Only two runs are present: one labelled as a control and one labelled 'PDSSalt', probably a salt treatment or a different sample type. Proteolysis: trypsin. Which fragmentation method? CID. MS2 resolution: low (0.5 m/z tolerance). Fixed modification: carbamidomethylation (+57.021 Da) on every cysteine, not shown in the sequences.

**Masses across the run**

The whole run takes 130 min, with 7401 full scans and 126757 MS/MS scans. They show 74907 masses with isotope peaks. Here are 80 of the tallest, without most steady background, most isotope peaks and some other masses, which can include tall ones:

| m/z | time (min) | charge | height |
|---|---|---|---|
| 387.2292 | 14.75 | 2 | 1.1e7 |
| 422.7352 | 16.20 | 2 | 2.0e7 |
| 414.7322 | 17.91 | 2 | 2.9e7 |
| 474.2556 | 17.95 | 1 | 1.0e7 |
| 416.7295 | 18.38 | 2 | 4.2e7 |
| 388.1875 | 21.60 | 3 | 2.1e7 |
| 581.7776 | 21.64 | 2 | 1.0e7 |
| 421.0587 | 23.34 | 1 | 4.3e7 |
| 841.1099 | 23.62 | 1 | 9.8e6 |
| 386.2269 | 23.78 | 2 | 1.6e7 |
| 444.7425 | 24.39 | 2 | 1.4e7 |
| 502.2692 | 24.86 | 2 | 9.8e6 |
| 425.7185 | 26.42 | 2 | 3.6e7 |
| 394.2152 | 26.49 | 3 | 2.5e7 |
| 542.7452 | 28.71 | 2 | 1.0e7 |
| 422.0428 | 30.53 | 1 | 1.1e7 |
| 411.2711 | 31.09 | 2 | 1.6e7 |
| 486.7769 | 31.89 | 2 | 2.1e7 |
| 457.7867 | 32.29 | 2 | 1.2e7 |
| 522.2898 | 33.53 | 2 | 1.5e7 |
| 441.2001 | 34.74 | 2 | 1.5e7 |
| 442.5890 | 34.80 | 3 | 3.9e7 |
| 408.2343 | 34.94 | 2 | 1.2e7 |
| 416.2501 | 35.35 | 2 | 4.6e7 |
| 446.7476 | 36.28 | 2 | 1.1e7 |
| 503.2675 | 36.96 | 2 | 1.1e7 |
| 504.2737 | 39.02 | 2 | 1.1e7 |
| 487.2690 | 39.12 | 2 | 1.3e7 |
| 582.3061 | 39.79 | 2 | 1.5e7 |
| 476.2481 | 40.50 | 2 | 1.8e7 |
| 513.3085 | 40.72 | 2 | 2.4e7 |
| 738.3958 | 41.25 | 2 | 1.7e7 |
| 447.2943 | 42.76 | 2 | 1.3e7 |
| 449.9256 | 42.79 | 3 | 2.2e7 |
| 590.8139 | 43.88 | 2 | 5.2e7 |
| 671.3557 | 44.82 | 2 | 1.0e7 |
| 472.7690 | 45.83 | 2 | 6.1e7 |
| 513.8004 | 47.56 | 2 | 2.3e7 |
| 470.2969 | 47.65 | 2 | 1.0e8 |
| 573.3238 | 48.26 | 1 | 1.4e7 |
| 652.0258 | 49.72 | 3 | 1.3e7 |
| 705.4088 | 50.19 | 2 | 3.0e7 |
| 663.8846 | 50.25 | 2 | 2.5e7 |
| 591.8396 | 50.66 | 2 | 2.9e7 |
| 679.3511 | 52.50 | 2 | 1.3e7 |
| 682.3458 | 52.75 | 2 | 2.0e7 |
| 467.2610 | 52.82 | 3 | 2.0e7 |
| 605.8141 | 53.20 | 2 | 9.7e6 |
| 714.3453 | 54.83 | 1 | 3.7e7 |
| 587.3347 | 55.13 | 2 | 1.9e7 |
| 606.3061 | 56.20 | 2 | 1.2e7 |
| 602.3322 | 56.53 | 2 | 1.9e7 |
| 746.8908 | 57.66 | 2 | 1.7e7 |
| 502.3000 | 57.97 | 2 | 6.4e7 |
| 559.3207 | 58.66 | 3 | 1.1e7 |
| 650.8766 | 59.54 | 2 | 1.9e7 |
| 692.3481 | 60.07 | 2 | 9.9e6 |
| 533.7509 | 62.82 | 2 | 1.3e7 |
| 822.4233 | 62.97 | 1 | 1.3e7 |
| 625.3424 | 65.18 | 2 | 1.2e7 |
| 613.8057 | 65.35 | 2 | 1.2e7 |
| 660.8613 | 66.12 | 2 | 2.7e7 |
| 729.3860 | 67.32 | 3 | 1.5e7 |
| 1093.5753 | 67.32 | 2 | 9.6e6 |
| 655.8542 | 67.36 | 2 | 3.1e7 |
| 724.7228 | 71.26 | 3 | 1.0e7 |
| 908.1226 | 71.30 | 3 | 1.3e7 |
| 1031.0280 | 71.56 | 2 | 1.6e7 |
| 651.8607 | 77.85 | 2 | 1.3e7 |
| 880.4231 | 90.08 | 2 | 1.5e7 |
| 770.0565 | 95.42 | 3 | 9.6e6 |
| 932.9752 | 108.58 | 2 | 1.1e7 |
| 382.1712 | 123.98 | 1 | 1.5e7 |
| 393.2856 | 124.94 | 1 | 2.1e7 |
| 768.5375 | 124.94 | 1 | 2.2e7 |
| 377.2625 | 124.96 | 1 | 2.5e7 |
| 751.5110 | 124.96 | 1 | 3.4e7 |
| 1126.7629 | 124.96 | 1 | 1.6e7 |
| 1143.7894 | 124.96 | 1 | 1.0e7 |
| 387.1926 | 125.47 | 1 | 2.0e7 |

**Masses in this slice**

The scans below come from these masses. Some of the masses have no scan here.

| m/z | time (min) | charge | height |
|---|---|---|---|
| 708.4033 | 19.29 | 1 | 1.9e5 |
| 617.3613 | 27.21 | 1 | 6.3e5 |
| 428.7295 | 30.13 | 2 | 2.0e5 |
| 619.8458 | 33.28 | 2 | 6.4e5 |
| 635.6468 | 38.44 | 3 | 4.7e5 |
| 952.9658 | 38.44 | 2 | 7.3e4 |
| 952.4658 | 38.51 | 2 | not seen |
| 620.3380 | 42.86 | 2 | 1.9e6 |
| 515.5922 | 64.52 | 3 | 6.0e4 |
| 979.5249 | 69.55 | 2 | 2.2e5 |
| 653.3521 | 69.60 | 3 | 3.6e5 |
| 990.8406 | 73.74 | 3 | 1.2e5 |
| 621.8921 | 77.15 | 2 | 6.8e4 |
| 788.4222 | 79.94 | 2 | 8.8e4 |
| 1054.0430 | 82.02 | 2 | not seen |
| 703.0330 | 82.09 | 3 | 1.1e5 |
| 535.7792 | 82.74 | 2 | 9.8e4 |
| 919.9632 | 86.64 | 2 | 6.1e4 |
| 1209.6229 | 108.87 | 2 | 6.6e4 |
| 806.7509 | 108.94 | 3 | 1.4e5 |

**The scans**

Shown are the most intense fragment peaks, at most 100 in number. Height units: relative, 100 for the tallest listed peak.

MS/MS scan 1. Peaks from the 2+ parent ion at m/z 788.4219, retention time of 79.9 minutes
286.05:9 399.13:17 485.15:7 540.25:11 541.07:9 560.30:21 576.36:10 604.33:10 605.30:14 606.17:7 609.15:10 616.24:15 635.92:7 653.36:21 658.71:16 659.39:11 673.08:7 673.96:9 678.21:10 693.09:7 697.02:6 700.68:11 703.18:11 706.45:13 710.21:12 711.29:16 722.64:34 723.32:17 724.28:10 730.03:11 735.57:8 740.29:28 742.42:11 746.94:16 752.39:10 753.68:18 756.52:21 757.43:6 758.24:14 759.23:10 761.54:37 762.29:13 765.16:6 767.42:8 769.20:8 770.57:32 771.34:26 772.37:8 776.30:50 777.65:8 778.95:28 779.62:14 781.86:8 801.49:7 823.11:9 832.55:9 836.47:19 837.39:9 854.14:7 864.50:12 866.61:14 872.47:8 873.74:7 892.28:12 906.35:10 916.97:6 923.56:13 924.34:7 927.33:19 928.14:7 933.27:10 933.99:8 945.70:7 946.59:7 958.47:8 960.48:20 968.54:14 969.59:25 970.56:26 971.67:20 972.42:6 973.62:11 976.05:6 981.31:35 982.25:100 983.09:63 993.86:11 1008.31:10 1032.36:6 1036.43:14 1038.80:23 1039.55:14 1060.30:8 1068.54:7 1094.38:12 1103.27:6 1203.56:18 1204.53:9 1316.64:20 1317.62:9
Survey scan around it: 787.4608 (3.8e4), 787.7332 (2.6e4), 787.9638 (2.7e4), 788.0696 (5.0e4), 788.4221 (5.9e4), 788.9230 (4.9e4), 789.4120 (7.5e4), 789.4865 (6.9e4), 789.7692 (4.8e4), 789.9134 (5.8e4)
What it could be:
  AIAGAGVLSGYDQLQI: highly likely
Ions assigned:
b8 653.36
b14 1316.64
b11 960.48
y7 836.47
b13 1203.56
y5 616.24
y9 1036.43
precursor-H2O^2 779.62
b7 540.25
y8-NH3 906.35
b14 M+1 1317.62
b13 M+1 1204.53
y7 M+1 837.39

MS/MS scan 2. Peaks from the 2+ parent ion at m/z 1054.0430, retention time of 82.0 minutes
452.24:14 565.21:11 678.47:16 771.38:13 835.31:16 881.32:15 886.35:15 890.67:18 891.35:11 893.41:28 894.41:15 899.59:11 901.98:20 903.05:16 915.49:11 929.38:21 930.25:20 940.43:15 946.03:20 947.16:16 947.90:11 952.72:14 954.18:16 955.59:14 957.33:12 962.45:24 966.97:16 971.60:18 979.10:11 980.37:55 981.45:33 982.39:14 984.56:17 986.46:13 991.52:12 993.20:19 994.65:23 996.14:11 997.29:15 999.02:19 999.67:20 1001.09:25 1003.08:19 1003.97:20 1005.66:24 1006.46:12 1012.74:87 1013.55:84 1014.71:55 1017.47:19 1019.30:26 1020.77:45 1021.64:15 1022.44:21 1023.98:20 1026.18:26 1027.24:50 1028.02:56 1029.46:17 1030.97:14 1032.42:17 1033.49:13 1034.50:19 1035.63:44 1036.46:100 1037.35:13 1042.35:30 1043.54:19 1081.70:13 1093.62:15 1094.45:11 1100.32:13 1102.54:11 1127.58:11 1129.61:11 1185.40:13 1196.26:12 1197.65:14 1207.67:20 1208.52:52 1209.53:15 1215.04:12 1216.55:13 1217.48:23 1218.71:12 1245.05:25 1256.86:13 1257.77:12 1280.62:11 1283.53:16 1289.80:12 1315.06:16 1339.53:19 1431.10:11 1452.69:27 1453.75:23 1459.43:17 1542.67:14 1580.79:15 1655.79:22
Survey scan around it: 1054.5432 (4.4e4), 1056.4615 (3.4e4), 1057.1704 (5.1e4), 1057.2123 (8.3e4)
What it could be:
  LQDGIQLMDISSQILYNR: almost certain
Ions assigned:
y8 980.37
y10 1208.52
y8 M+1 981.45
y7 893.41
y12 1452.69
y8-H2O 962.45
y12 M+1 1453.75
b15 1655.79
y11 1339.53
y5 678.47
b12-H2O 1283.53
y10 M+1 1209.53
y13 1580.79
b8-H2O 881.32
y7 M+1 894.41
y9 1093.62
b14 1542.67
y3 452.24
y9 M+1 1094.45
y4 565.21
b10 1127.58

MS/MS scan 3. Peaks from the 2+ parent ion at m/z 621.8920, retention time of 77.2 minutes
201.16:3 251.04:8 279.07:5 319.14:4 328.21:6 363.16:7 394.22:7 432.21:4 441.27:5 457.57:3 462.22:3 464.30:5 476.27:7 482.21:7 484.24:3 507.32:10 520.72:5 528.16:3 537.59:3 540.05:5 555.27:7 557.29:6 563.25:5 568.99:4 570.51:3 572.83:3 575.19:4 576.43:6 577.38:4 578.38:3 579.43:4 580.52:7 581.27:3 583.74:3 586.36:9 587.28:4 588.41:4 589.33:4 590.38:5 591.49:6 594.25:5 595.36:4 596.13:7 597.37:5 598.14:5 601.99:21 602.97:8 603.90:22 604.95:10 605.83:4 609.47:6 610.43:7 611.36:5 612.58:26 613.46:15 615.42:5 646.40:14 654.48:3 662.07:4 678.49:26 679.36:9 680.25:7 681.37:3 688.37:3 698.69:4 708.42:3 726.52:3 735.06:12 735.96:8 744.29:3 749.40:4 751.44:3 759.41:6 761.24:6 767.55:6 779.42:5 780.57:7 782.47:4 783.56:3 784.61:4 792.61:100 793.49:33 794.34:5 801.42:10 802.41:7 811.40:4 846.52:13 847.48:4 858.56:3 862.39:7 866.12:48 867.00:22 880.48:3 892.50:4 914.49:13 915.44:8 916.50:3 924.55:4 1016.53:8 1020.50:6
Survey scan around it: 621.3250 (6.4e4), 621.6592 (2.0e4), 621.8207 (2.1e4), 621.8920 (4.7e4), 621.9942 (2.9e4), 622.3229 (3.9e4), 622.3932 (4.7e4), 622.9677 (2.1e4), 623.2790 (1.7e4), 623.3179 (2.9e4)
What it could be:
  LLGLSLGLLSTR: about even
  ILGLSLGLLSTR: about even
The sequence fits with Ile and with Leu.
Ions assigned (top candidate):
y6 646.40
y8 846.52
y10 1016.53
y3 363.16
y4 476.27
y7 759.41
b8 767.55
b6-H2O 579.43
y5 589.33
y8 M+1 847.48
b5 484.24
b7 654.48
b9 880.48

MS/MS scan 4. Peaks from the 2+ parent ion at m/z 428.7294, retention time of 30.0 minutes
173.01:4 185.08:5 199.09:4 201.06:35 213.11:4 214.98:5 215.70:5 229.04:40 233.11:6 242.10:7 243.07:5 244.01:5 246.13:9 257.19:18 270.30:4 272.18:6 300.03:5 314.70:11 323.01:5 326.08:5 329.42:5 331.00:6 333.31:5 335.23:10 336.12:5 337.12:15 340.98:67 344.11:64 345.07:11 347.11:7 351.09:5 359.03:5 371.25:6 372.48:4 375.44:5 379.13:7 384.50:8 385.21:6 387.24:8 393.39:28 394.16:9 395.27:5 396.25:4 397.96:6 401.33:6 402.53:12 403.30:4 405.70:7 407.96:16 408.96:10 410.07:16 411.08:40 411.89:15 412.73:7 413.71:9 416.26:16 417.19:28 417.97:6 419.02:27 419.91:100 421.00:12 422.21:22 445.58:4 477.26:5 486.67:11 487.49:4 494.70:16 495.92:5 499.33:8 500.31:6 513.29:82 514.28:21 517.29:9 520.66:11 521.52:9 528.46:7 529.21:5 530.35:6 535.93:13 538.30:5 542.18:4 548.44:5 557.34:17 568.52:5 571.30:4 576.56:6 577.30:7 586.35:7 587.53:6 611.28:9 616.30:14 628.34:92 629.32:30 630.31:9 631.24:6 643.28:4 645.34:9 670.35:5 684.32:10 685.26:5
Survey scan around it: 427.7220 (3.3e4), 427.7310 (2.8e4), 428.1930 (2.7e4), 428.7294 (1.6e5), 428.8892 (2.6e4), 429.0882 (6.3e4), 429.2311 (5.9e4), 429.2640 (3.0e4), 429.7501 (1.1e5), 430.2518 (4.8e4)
What it could be:
  DLDPAVAR: more likely than not
Ions assigned:
precursor-H2O^2 419.91
y6 628.34
y5 513.29
b3 344.11
b2 229.04
a2 201.06
y6 M+1 629.32
y5 M+1 514.28
y5^2 257.19
y4 416.26
y6^2 314.70
y2 246.13
b6 611.28
b3-H2O 326.08

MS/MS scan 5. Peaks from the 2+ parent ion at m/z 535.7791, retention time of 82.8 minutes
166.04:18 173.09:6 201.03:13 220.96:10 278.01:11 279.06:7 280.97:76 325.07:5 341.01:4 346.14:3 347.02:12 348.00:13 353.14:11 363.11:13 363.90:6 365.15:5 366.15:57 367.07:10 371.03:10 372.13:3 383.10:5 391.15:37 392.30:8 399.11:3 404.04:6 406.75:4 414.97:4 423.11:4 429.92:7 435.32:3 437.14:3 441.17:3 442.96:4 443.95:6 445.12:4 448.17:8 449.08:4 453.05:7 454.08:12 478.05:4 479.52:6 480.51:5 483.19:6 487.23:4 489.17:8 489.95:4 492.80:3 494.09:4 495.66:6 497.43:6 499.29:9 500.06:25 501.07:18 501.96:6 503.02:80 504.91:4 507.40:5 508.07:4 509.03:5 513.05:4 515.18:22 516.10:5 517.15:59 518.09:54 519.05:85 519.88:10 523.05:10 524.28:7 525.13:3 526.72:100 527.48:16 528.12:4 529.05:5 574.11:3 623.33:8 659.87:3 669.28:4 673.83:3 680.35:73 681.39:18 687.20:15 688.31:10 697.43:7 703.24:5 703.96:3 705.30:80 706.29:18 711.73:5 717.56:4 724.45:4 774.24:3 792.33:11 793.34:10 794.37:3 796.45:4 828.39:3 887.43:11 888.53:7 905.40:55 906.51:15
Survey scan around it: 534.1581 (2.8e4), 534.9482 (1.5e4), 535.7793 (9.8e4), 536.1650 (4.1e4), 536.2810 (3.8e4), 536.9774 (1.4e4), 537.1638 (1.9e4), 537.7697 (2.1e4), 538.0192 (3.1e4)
What it could be:
  GYGLGSGISLF: almost certain
Ions assigned:
precursor-H2O^2 526.72
b8 705.30
y7 680.35
b6-H2O 517.15
y3 366.15
b10 905.40
b4 391.15
b8 M+1 706.29
y7 M+1 681.39
y1 166.04
b10 M+1 906.51
a4 363.11
b9 792.33
b10-H2O 887.43
b3 278.01
b2 220.96
y3 M+1 367.07
y6 623.33
b4 M+1 392.30
b5 448.17
b10-H2O M+1 888.53
b9-H2O 774.24

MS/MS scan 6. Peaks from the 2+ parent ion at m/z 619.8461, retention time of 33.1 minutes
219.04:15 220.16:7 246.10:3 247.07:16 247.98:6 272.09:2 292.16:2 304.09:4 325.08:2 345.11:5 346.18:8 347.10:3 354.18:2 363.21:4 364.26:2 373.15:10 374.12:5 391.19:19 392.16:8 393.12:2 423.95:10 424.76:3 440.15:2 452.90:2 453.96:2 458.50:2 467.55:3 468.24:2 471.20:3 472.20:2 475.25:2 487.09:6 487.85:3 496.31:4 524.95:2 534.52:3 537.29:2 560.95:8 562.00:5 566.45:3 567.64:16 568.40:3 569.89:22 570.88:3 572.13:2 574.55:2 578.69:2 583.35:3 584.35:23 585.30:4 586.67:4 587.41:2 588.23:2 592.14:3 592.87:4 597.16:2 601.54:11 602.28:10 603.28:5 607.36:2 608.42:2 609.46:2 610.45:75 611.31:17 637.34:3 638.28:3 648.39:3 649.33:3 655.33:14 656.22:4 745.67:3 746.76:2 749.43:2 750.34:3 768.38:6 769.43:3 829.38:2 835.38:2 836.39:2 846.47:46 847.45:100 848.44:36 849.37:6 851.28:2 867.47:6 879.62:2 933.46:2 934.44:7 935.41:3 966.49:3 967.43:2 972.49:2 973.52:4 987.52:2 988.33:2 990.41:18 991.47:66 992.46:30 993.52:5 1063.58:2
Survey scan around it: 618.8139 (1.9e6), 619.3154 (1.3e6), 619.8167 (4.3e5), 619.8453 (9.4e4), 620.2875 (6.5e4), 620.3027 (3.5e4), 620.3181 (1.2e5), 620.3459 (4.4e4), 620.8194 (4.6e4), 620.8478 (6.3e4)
What it could be:
  NGTVVLAPTNPR: almost certain
Ions assigned:
precursor-H2O^2 610.45
b6 or y5 584.35
y6 or b7 655.33
y7 768.38
y8 867.47
y7-H2O 750.34
b5 471.20
y9 966.49
y7 M+1 769.43
b9-NH3 836.39
b4-H2O 354.18

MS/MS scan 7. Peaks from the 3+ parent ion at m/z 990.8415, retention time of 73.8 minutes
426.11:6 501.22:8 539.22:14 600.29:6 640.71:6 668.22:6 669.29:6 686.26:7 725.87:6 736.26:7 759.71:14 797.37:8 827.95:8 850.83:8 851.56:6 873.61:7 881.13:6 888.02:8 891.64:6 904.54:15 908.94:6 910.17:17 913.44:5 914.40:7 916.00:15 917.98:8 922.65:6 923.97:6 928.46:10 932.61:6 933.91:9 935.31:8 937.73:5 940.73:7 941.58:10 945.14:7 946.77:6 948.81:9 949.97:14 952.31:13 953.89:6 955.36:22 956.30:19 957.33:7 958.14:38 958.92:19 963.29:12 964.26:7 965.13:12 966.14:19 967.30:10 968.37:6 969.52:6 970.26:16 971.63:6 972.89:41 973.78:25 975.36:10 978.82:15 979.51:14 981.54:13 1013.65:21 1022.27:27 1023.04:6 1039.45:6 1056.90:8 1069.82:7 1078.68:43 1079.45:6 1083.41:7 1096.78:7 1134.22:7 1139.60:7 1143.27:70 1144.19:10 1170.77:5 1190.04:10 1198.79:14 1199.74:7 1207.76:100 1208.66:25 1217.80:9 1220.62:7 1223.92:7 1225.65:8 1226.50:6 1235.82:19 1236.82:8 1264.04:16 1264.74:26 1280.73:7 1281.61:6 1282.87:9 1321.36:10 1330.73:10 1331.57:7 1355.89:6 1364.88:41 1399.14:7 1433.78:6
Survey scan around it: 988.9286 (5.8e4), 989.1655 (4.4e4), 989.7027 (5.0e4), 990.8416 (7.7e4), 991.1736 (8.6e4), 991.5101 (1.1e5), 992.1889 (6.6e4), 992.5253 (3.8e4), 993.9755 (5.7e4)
What it could be:
  ELSNLEELQTLETVESNPDLAEQLKK: highly likely
Ions assigned:
y21^2 1207.76
y20^2 1143.27
y19^2 1078.68
y24^2 1364.88
y17^2 958.14
y18^2 1022.27
y22^2 1264.04
y21-H2O^2 1198.79
b5-H2O 539.22
b8 928.46
y23^2 1321.36
y11-NH3 1225.65
b7-H2O 797.37
b6 686.26
b10-H2O 1139.60
y11-NH3 M+1 1226.50
b9-NH3 1039.45

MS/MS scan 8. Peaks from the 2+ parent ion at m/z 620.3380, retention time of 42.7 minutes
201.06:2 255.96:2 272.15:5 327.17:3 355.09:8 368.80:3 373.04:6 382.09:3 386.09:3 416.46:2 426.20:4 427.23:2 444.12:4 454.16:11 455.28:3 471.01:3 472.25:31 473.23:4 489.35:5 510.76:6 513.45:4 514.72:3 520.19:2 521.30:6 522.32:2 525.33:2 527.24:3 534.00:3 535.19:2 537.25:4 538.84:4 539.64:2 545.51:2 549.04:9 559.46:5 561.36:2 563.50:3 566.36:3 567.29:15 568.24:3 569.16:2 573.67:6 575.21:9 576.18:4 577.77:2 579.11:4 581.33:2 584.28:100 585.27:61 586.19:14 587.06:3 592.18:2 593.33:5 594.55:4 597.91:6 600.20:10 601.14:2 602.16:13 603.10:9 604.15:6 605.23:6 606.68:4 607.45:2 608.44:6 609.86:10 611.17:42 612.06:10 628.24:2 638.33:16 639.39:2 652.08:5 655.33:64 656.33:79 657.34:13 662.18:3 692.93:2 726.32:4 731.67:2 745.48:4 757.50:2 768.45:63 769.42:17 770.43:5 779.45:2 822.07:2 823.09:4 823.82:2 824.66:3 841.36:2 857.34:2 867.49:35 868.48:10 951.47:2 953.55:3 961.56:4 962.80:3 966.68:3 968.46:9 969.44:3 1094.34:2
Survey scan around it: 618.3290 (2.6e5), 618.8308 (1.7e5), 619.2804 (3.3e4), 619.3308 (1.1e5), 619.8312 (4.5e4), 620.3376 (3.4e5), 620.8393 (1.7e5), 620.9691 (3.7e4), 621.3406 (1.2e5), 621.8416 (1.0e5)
What it could be:
  N(+0.98)GTVVLAPTNPR: highly likely
Ions assigned:
y5 584.28
b7 656.33
y6 655.33
y7 768.45
precursor-H2O^2 611.17
y8 867.49
b5 472.25
y7 M+1 769.42
b7-H2O or y6-NH3 638.33
b6-H2O or y5-NH3 567.29
b7 M+1 657.34
b5-H2O 454.16
y8 M+1 868.48
b10 968.46
b4-H2O 355.09
y2 272.15
b5 M+1 473.23
b10 M+1 969.44
b10-NH3 951.47

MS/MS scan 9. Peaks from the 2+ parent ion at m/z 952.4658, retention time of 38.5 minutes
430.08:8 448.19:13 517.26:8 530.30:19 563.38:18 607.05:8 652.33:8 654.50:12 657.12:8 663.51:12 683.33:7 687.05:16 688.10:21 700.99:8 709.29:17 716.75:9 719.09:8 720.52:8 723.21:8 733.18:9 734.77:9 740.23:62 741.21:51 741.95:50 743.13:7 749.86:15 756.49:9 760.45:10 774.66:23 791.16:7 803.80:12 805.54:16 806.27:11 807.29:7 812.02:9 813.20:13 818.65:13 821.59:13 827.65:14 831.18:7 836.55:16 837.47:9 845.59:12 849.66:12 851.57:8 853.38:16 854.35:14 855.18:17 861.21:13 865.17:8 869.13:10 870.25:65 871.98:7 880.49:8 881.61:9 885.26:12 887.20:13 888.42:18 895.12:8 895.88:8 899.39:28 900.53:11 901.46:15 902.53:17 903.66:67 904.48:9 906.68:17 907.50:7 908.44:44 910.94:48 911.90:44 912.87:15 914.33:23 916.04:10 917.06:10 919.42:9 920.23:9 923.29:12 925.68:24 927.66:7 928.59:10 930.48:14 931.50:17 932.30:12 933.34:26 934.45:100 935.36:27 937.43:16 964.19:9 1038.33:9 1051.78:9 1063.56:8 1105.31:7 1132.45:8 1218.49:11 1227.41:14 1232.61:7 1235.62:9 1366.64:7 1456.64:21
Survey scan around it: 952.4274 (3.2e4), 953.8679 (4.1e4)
What it could be:
  IQDDSLTGHTSSVDISTK: more likely than not
Ions assigned:
y15^2 774.66
b14 1456.64
y5 563.38
y9 937.43
y8 836.55
y4 448.19
b7-NH3 756.49
y8 M+1 837.47
y17^2 895.88
y12 1232.61

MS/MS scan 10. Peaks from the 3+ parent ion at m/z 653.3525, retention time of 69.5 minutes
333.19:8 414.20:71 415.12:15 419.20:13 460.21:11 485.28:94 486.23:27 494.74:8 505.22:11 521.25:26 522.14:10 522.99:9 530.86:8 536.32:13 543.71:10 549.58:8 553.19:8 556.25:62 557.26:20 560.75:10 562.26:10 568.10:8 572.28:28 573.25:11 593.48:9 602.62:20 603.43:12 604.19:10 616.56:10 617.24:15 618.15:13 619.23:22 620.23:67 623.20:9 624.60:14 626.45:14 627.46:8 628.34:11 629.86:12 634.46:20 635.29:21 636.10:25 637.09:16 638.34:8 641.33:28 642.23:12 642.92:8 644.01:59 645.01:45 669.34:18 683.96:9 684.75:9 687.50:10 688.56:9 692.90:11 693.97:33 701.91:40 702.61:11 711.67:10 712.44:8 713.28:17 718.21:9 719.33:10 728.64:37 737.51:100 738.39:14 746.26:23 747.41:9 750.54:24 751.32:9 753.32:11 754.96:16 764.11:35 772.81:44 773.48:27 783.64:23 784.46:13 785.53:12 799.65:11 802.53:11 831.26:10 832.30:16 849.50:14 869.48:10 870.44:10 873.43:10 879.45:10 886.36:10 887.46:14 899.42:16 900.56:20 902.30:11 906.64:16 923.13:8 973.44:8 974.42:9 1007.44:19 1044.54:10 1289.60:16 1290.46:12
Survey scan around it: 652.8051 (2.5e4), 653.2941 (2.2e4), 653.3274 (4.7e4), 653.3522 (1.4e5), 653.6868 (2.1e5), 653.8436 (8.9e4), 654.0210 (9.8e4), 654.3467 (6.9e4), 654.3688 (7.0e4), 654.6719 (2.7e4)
What it could be:
  SASNVITTITADDLAAPGLK: almost certain
Ions assigned:
b15^2 737.51
y5 485.28
y4 414.20
y6 556.25
b16^2 772.81
b14^2 701.91
b15-H2O^2 728.64
b16-H2O^2 764.11
y14^2 693.97
b6 572.28
y5 M+1 486.23
y15^2 750.54
y18^2 900.56
y6 M+1 557.26
y7 669.34
b19^2 906.64
y9 899.42
b13 1289.60
y4 M+1 415.12
b9 887.46
y11^2 536.32
b13 M+1 1290.46
b6 M+1 573.25
b9-NH3 870.44
b9-H2O 869.48
b10^2 494.74

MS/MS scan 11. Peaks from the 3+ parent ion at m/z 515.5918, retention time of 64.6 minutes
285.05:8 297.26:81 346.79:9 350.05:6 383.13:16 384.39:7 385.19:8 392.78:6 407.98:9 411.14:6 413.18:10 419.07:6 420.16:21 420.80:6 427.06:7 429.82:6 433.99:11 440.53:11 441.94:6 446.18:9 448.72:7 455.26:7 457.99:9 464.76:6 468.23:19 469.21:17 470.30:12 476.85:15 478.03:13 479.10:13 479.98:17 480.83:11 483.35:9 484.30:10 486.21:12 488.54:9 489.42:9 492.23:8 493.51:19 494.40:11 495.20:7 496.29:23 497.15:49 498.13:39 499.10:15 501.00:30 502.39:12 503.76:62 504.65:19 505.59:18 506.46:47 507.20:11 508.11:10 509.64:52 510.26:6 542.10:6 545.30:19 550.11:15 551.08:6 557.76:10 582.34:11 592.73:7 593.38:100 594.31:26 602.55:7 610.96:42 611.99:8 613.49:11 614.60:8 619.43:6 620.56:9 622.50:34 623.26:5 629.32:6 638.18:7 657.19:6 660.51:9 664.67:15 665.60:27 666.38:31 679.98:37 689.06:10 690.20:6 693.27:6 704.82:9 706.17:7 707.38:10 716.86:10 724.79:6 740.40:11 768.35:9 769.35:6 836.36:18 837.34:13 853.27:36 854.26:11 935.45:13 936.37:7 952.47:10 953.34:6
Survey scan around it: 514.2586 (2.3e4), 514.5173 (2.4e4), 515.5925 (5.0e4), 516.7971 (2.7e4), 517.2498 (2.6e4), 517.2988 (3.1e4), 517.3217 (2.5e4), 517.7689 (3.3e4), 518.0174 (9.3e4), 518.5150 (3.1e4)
What it could be:
  WDEQFFVPLAHR: almost certain
Ions assigned:
y5 593.38
y5^2 297.26
precursor-H2O^3 509.64
y11^2 679.98
b6 853.27
y10^2 622.50
y5 M+1 594.31
y4 496.29
y7^2 420.16
y3 383.13
b7^2 476.85
b6 M+1 854.26
b7 952.47
y9^2 557.76
b3-H2O 413.18
y6^2 346.79
b5 706.17
b7 M+1 953.34

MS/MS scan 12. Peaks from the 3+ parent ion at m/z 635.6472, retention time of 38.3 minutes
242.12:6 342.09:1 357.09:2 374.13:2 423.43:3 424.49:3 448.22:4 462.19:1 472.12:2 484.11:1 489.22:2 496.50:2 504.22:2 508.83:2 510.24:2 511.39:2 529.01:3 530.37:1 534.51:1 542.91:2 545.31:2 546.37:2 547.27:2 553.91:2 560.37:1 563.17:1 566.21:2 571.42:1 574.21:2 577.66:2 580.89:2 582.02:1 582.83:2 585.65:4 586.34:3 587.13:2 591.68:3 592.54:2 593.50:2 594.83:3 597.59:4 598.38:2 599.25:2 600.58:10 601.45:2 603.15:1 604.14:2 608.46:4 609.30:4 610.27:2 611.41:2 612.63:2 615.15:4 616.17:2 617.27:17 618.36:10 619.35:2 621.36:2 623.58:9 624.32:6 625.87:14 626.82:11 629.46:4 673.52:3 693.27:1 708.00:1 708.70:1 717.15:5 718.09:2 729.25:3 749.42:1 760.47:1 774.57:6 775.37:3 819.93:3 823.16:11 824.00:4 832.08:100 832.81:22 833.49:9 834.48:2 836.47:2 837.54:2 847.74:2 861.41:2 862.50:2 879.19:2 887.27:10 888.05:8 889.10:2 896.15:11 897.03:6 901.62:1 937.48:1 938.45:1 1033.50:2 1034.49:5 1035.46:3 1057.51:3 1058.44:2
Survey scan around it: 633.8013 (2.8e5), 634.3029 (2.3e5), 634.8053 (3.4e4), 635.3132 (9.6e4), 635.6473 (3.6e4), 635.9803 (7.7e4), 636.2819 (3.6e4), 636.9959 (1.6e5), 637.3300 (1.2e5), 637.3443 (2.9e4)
What it could be:
  IQDDSLTGHTSSVDISTK at M+1: almost certain
Ions assigned:
y16^2 832.08
y12^2 617.27
y16-H2O^2 823.16
y17^2 896.15
y17-H2O^2 or y17-NH3^2 887.27
y15^2 774.57
b2 242.12
y14^2 717.15
y4 448.22
y13^2 673.52
y5-H2O 545.31

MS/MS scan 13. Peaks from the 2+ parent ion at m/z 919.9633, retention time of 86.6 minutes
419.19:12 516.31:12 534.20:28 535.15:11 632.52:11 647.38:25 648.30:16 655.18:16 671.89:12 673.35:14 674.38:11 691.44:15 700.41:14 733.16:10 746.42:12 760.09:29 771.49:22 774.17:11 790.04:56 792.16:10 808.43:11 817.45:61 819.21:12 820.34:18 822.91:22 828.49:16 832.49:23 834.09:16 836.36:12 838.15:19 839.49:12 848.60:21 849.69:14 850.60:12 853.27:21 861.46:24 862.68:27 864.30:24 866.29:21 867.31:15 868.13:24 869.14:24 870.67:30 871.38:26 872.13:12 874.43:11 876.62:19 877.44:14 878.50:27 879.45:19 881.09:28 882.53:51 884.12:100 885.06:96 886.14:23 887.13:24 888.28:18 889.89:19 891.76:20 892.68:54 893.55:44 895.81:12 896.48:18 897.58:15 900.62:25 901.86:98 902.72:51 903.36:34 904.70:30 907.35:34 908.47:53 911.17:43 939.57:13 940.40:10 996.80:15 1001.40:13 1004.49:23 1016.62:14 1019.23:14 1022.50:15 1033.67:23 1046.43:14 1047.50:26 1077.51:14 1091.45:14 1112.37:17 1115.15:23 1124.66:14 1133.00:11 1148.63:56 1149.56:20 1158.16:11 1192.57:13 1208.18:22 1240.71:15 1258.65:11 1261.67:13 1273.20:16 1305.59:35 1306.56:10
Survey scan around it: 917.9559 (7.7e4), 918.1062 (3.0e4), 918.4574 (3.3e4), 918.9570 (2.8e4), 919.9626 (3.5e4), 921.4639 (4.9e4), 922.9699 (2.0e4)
What it could be:
  VFSDEITETGLLDMLR: almost certain
Ions assigned:
y7 817.45
y10 1148.63
precursor-H2O^2 911.17
b12 1305.59
b8-H2O 903.36
y4 534.20
y9 1047.50
y5 647.38
y10 M+1 1149.56
b9 1022.50
b6-H2O 673.35
b11 1192.57
y11 1261.67
y3 419.19
y4 M+1 535.15
b12 M+1 1306.56

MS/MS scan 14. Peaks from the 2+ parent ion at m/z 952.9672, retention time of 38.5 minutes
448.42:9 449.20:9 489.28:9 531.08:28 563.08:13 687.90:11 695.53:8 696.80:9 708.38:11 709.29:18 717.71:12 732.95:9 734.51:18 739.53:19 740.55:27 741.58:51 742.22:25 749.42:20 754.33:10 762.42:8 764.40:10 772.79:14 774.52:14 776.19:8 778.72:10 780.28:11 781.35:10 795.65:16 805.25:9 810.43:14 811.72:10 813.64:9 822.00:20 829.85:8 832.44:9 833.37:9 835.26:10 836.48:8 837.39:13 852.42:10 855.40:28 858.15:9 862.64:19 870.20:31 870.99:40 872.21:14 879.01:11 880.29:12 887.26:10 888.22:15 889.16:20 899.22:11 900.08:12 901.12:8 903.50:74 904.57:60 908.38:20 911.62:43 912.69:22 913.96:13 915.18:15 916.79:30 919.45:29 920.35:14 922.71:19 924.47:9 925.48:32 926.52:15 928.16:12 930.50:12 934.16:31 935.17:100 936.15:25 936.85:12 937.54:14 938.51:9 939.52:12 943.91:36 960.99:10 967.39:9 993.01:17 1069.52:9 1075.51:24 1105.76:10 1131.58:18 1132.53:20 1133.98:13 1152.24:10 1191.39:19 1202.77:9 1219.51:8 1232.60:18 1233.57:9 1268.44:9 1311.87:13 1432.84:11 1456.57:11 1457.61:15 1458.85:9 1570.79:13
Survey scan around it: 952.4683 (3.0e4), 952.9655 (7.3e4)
What it could be:
  IQDDSLTGHTSSVDISTK at M+1: highly likely
Ions assigned:
y7 749.42
y11 1131.58
y12 1232.60
y15^2 774.52
y9 937.54
y14 1432.84
b14 1456.57
y4 448.42
y12 M+1 1233.57
y9 M+1 938.51
b9 967.39

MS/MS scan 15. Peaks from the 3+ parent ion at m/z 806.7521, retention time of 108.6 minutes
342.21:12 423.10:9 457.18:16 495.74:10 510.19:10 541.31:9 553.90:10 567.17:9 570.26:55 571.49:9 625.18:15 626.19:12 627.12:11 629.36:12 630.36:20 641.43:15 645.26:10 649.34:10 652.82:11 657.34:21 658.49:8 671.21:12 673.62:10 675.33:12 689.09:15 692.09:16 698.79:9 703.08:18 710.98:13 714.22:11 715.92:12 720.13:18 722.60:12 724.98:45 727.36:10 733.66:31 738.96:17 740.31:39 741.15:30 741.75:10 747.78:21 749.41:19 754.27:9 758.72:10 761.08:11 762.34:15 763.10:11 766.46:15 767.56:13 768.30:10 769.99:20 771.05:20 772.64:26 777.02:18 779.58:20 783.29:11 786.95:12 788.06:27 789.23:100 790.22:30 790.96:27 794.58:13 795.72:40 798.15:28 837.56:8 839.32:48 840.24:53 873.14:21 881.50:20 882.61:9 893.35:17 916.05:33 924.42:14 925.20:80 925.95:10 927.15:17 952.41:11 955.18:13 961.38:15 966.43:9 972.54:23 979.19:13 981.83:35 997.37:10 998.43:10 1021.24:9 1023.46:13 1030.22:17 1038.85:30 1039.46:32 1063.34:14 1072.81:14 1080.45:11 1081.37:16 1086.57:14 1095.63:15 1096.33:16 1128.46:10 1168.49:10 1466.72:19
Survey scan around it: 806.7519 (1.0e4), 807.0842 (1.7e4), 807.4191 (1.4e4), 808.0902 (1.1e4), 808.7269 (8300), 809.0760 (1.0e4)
What it could be:
  DLLDISPVLTEAAGAIVDDSFTR: almost certain
Ions assigned:
y18^2 925.20
b5 570.26
b17^2 840.24
y7 839.32
b15-H2O^2 724.98
y6 740.31
y19^2 981.83
y18-H2O^2 916.05
y20^2 1039.46
b15^2 733.66
b6 657.34
y17^2 881.50
b15 1466.72
b4 457.18
y21^2 1095.63
y5 625.18
y9 1023.46
b19^2 955.18
b3 342.21
y10 1080.45
y15^2 783.29
y8 952.41
y4 510.19
y3 423.10
b7 754.27
b9 966.43
b6 M+1 658.49

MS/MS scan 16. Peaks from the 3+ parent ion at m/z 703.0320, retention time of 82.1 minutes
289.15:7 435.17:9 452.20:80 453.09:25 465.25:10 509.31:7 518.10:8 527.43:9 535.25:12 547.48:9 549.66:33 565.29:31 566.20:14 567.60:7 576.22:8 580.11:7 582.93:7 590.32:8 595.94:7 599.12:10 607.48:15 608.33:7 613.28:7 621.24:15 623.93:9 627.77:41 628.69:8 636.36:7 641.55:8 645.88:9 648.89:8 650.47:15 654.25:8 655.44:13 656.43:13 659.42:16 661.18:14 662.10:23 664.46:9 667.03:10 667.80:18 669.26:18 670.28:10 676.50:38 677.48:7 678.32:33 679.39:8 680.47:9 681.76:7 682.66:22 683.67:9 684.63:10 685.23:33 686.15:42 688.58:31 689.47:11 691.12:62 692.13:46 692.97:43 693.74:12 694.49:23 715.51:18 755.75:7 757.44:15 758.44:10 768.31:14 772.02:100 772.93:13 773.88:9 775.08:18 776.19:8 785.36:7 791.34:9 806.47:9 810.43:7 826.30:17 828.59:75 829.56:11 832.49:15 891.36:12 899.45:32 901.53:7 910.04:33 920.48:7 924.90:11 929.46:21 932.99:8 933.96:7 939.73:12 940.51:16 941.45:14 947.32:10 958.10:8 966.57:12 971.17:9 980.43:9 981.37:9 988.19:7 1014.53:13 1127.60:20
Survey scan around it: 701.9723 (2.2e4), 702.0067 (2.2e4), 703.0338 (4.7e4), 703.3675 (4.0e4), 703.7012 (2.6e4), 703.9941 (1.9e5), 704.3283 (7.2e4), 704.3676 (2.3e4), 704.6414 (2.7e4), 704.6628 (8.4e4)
Same neutral mass as scan 2, in a different charge state and at about the same time. Recurring here: scan 2's b10, y3, y4, y5 and y8.
What it could be:
  LQDGIQLMDISSQILYNR: almost certain
Ions assigned:
b14^2 772.02
y3 452.20
b15^2 828.59
b16^2 910.04
y5 678.32
b8 899.45
y4 565.29
y3 M+1 453.09
b10 1127.60
b13^2 715.51
b7 768.31
y4 M+1 566.20
b9 1014.53
y8 980.43
y3-NH3 435.17
y6 806.47
y9^2 547.48
b17-H2O^2 958.10
y5 M+1 679.39
y2 289.15
b5-H2O 509.31
y10-H2O^2 595.94

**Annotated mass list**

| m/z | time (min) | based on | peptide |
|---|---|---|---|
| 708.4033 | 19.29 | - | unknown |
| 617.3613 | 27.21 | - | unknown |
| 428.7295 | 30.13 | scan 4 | DLDPAVAR (uncertain) |
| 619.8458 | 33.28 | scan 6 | NGTVVLAPTNPR |
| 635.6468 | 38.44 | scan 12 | IQDDSLTGHTSSVDISTK at M+1 |
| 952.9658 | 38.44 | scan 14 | IQDDSLTGHTSSVDISTK at M+1 |
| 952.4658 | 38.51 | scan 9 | IQDDSLTGHTSSVDISTK (uncertain) |
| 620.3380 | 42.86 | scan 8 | N(+0.98)GTVVLAPTNPR |
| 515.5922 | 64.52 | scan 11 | WDEQFFVPLAHR |
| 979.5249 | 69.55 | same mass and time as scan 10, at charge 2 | SASNVITTITADDLAAPGLK |
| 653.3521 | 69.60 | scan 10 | SASNVITTITADDLAAPGLK |
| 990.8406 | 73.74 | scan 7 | ELSNLEELQTLETVESNPDLAEQLKK |
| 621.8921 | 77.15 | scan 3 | LLGLSLGLLSTR (I or L uncertain) |
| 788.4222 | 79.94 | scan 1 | AIAGAGVLSGYDQLQI |
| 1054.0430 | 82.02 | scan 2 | LQDGIQLMDISSQILYNR |
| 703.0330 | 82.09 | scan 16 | LQDGIQLMDISSQILYNR |
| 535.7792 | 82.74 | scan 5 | GYGLGSGISLF |
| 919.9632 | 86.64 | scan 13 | VFSDEITETGLLDMLR |
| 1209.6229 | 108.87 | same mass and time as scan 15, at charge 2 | DLLDISPVLTEAAGAIVDDSFTR |
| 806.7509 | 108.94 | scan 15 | DLLDISPVLTEAAGAIVDDSFTR |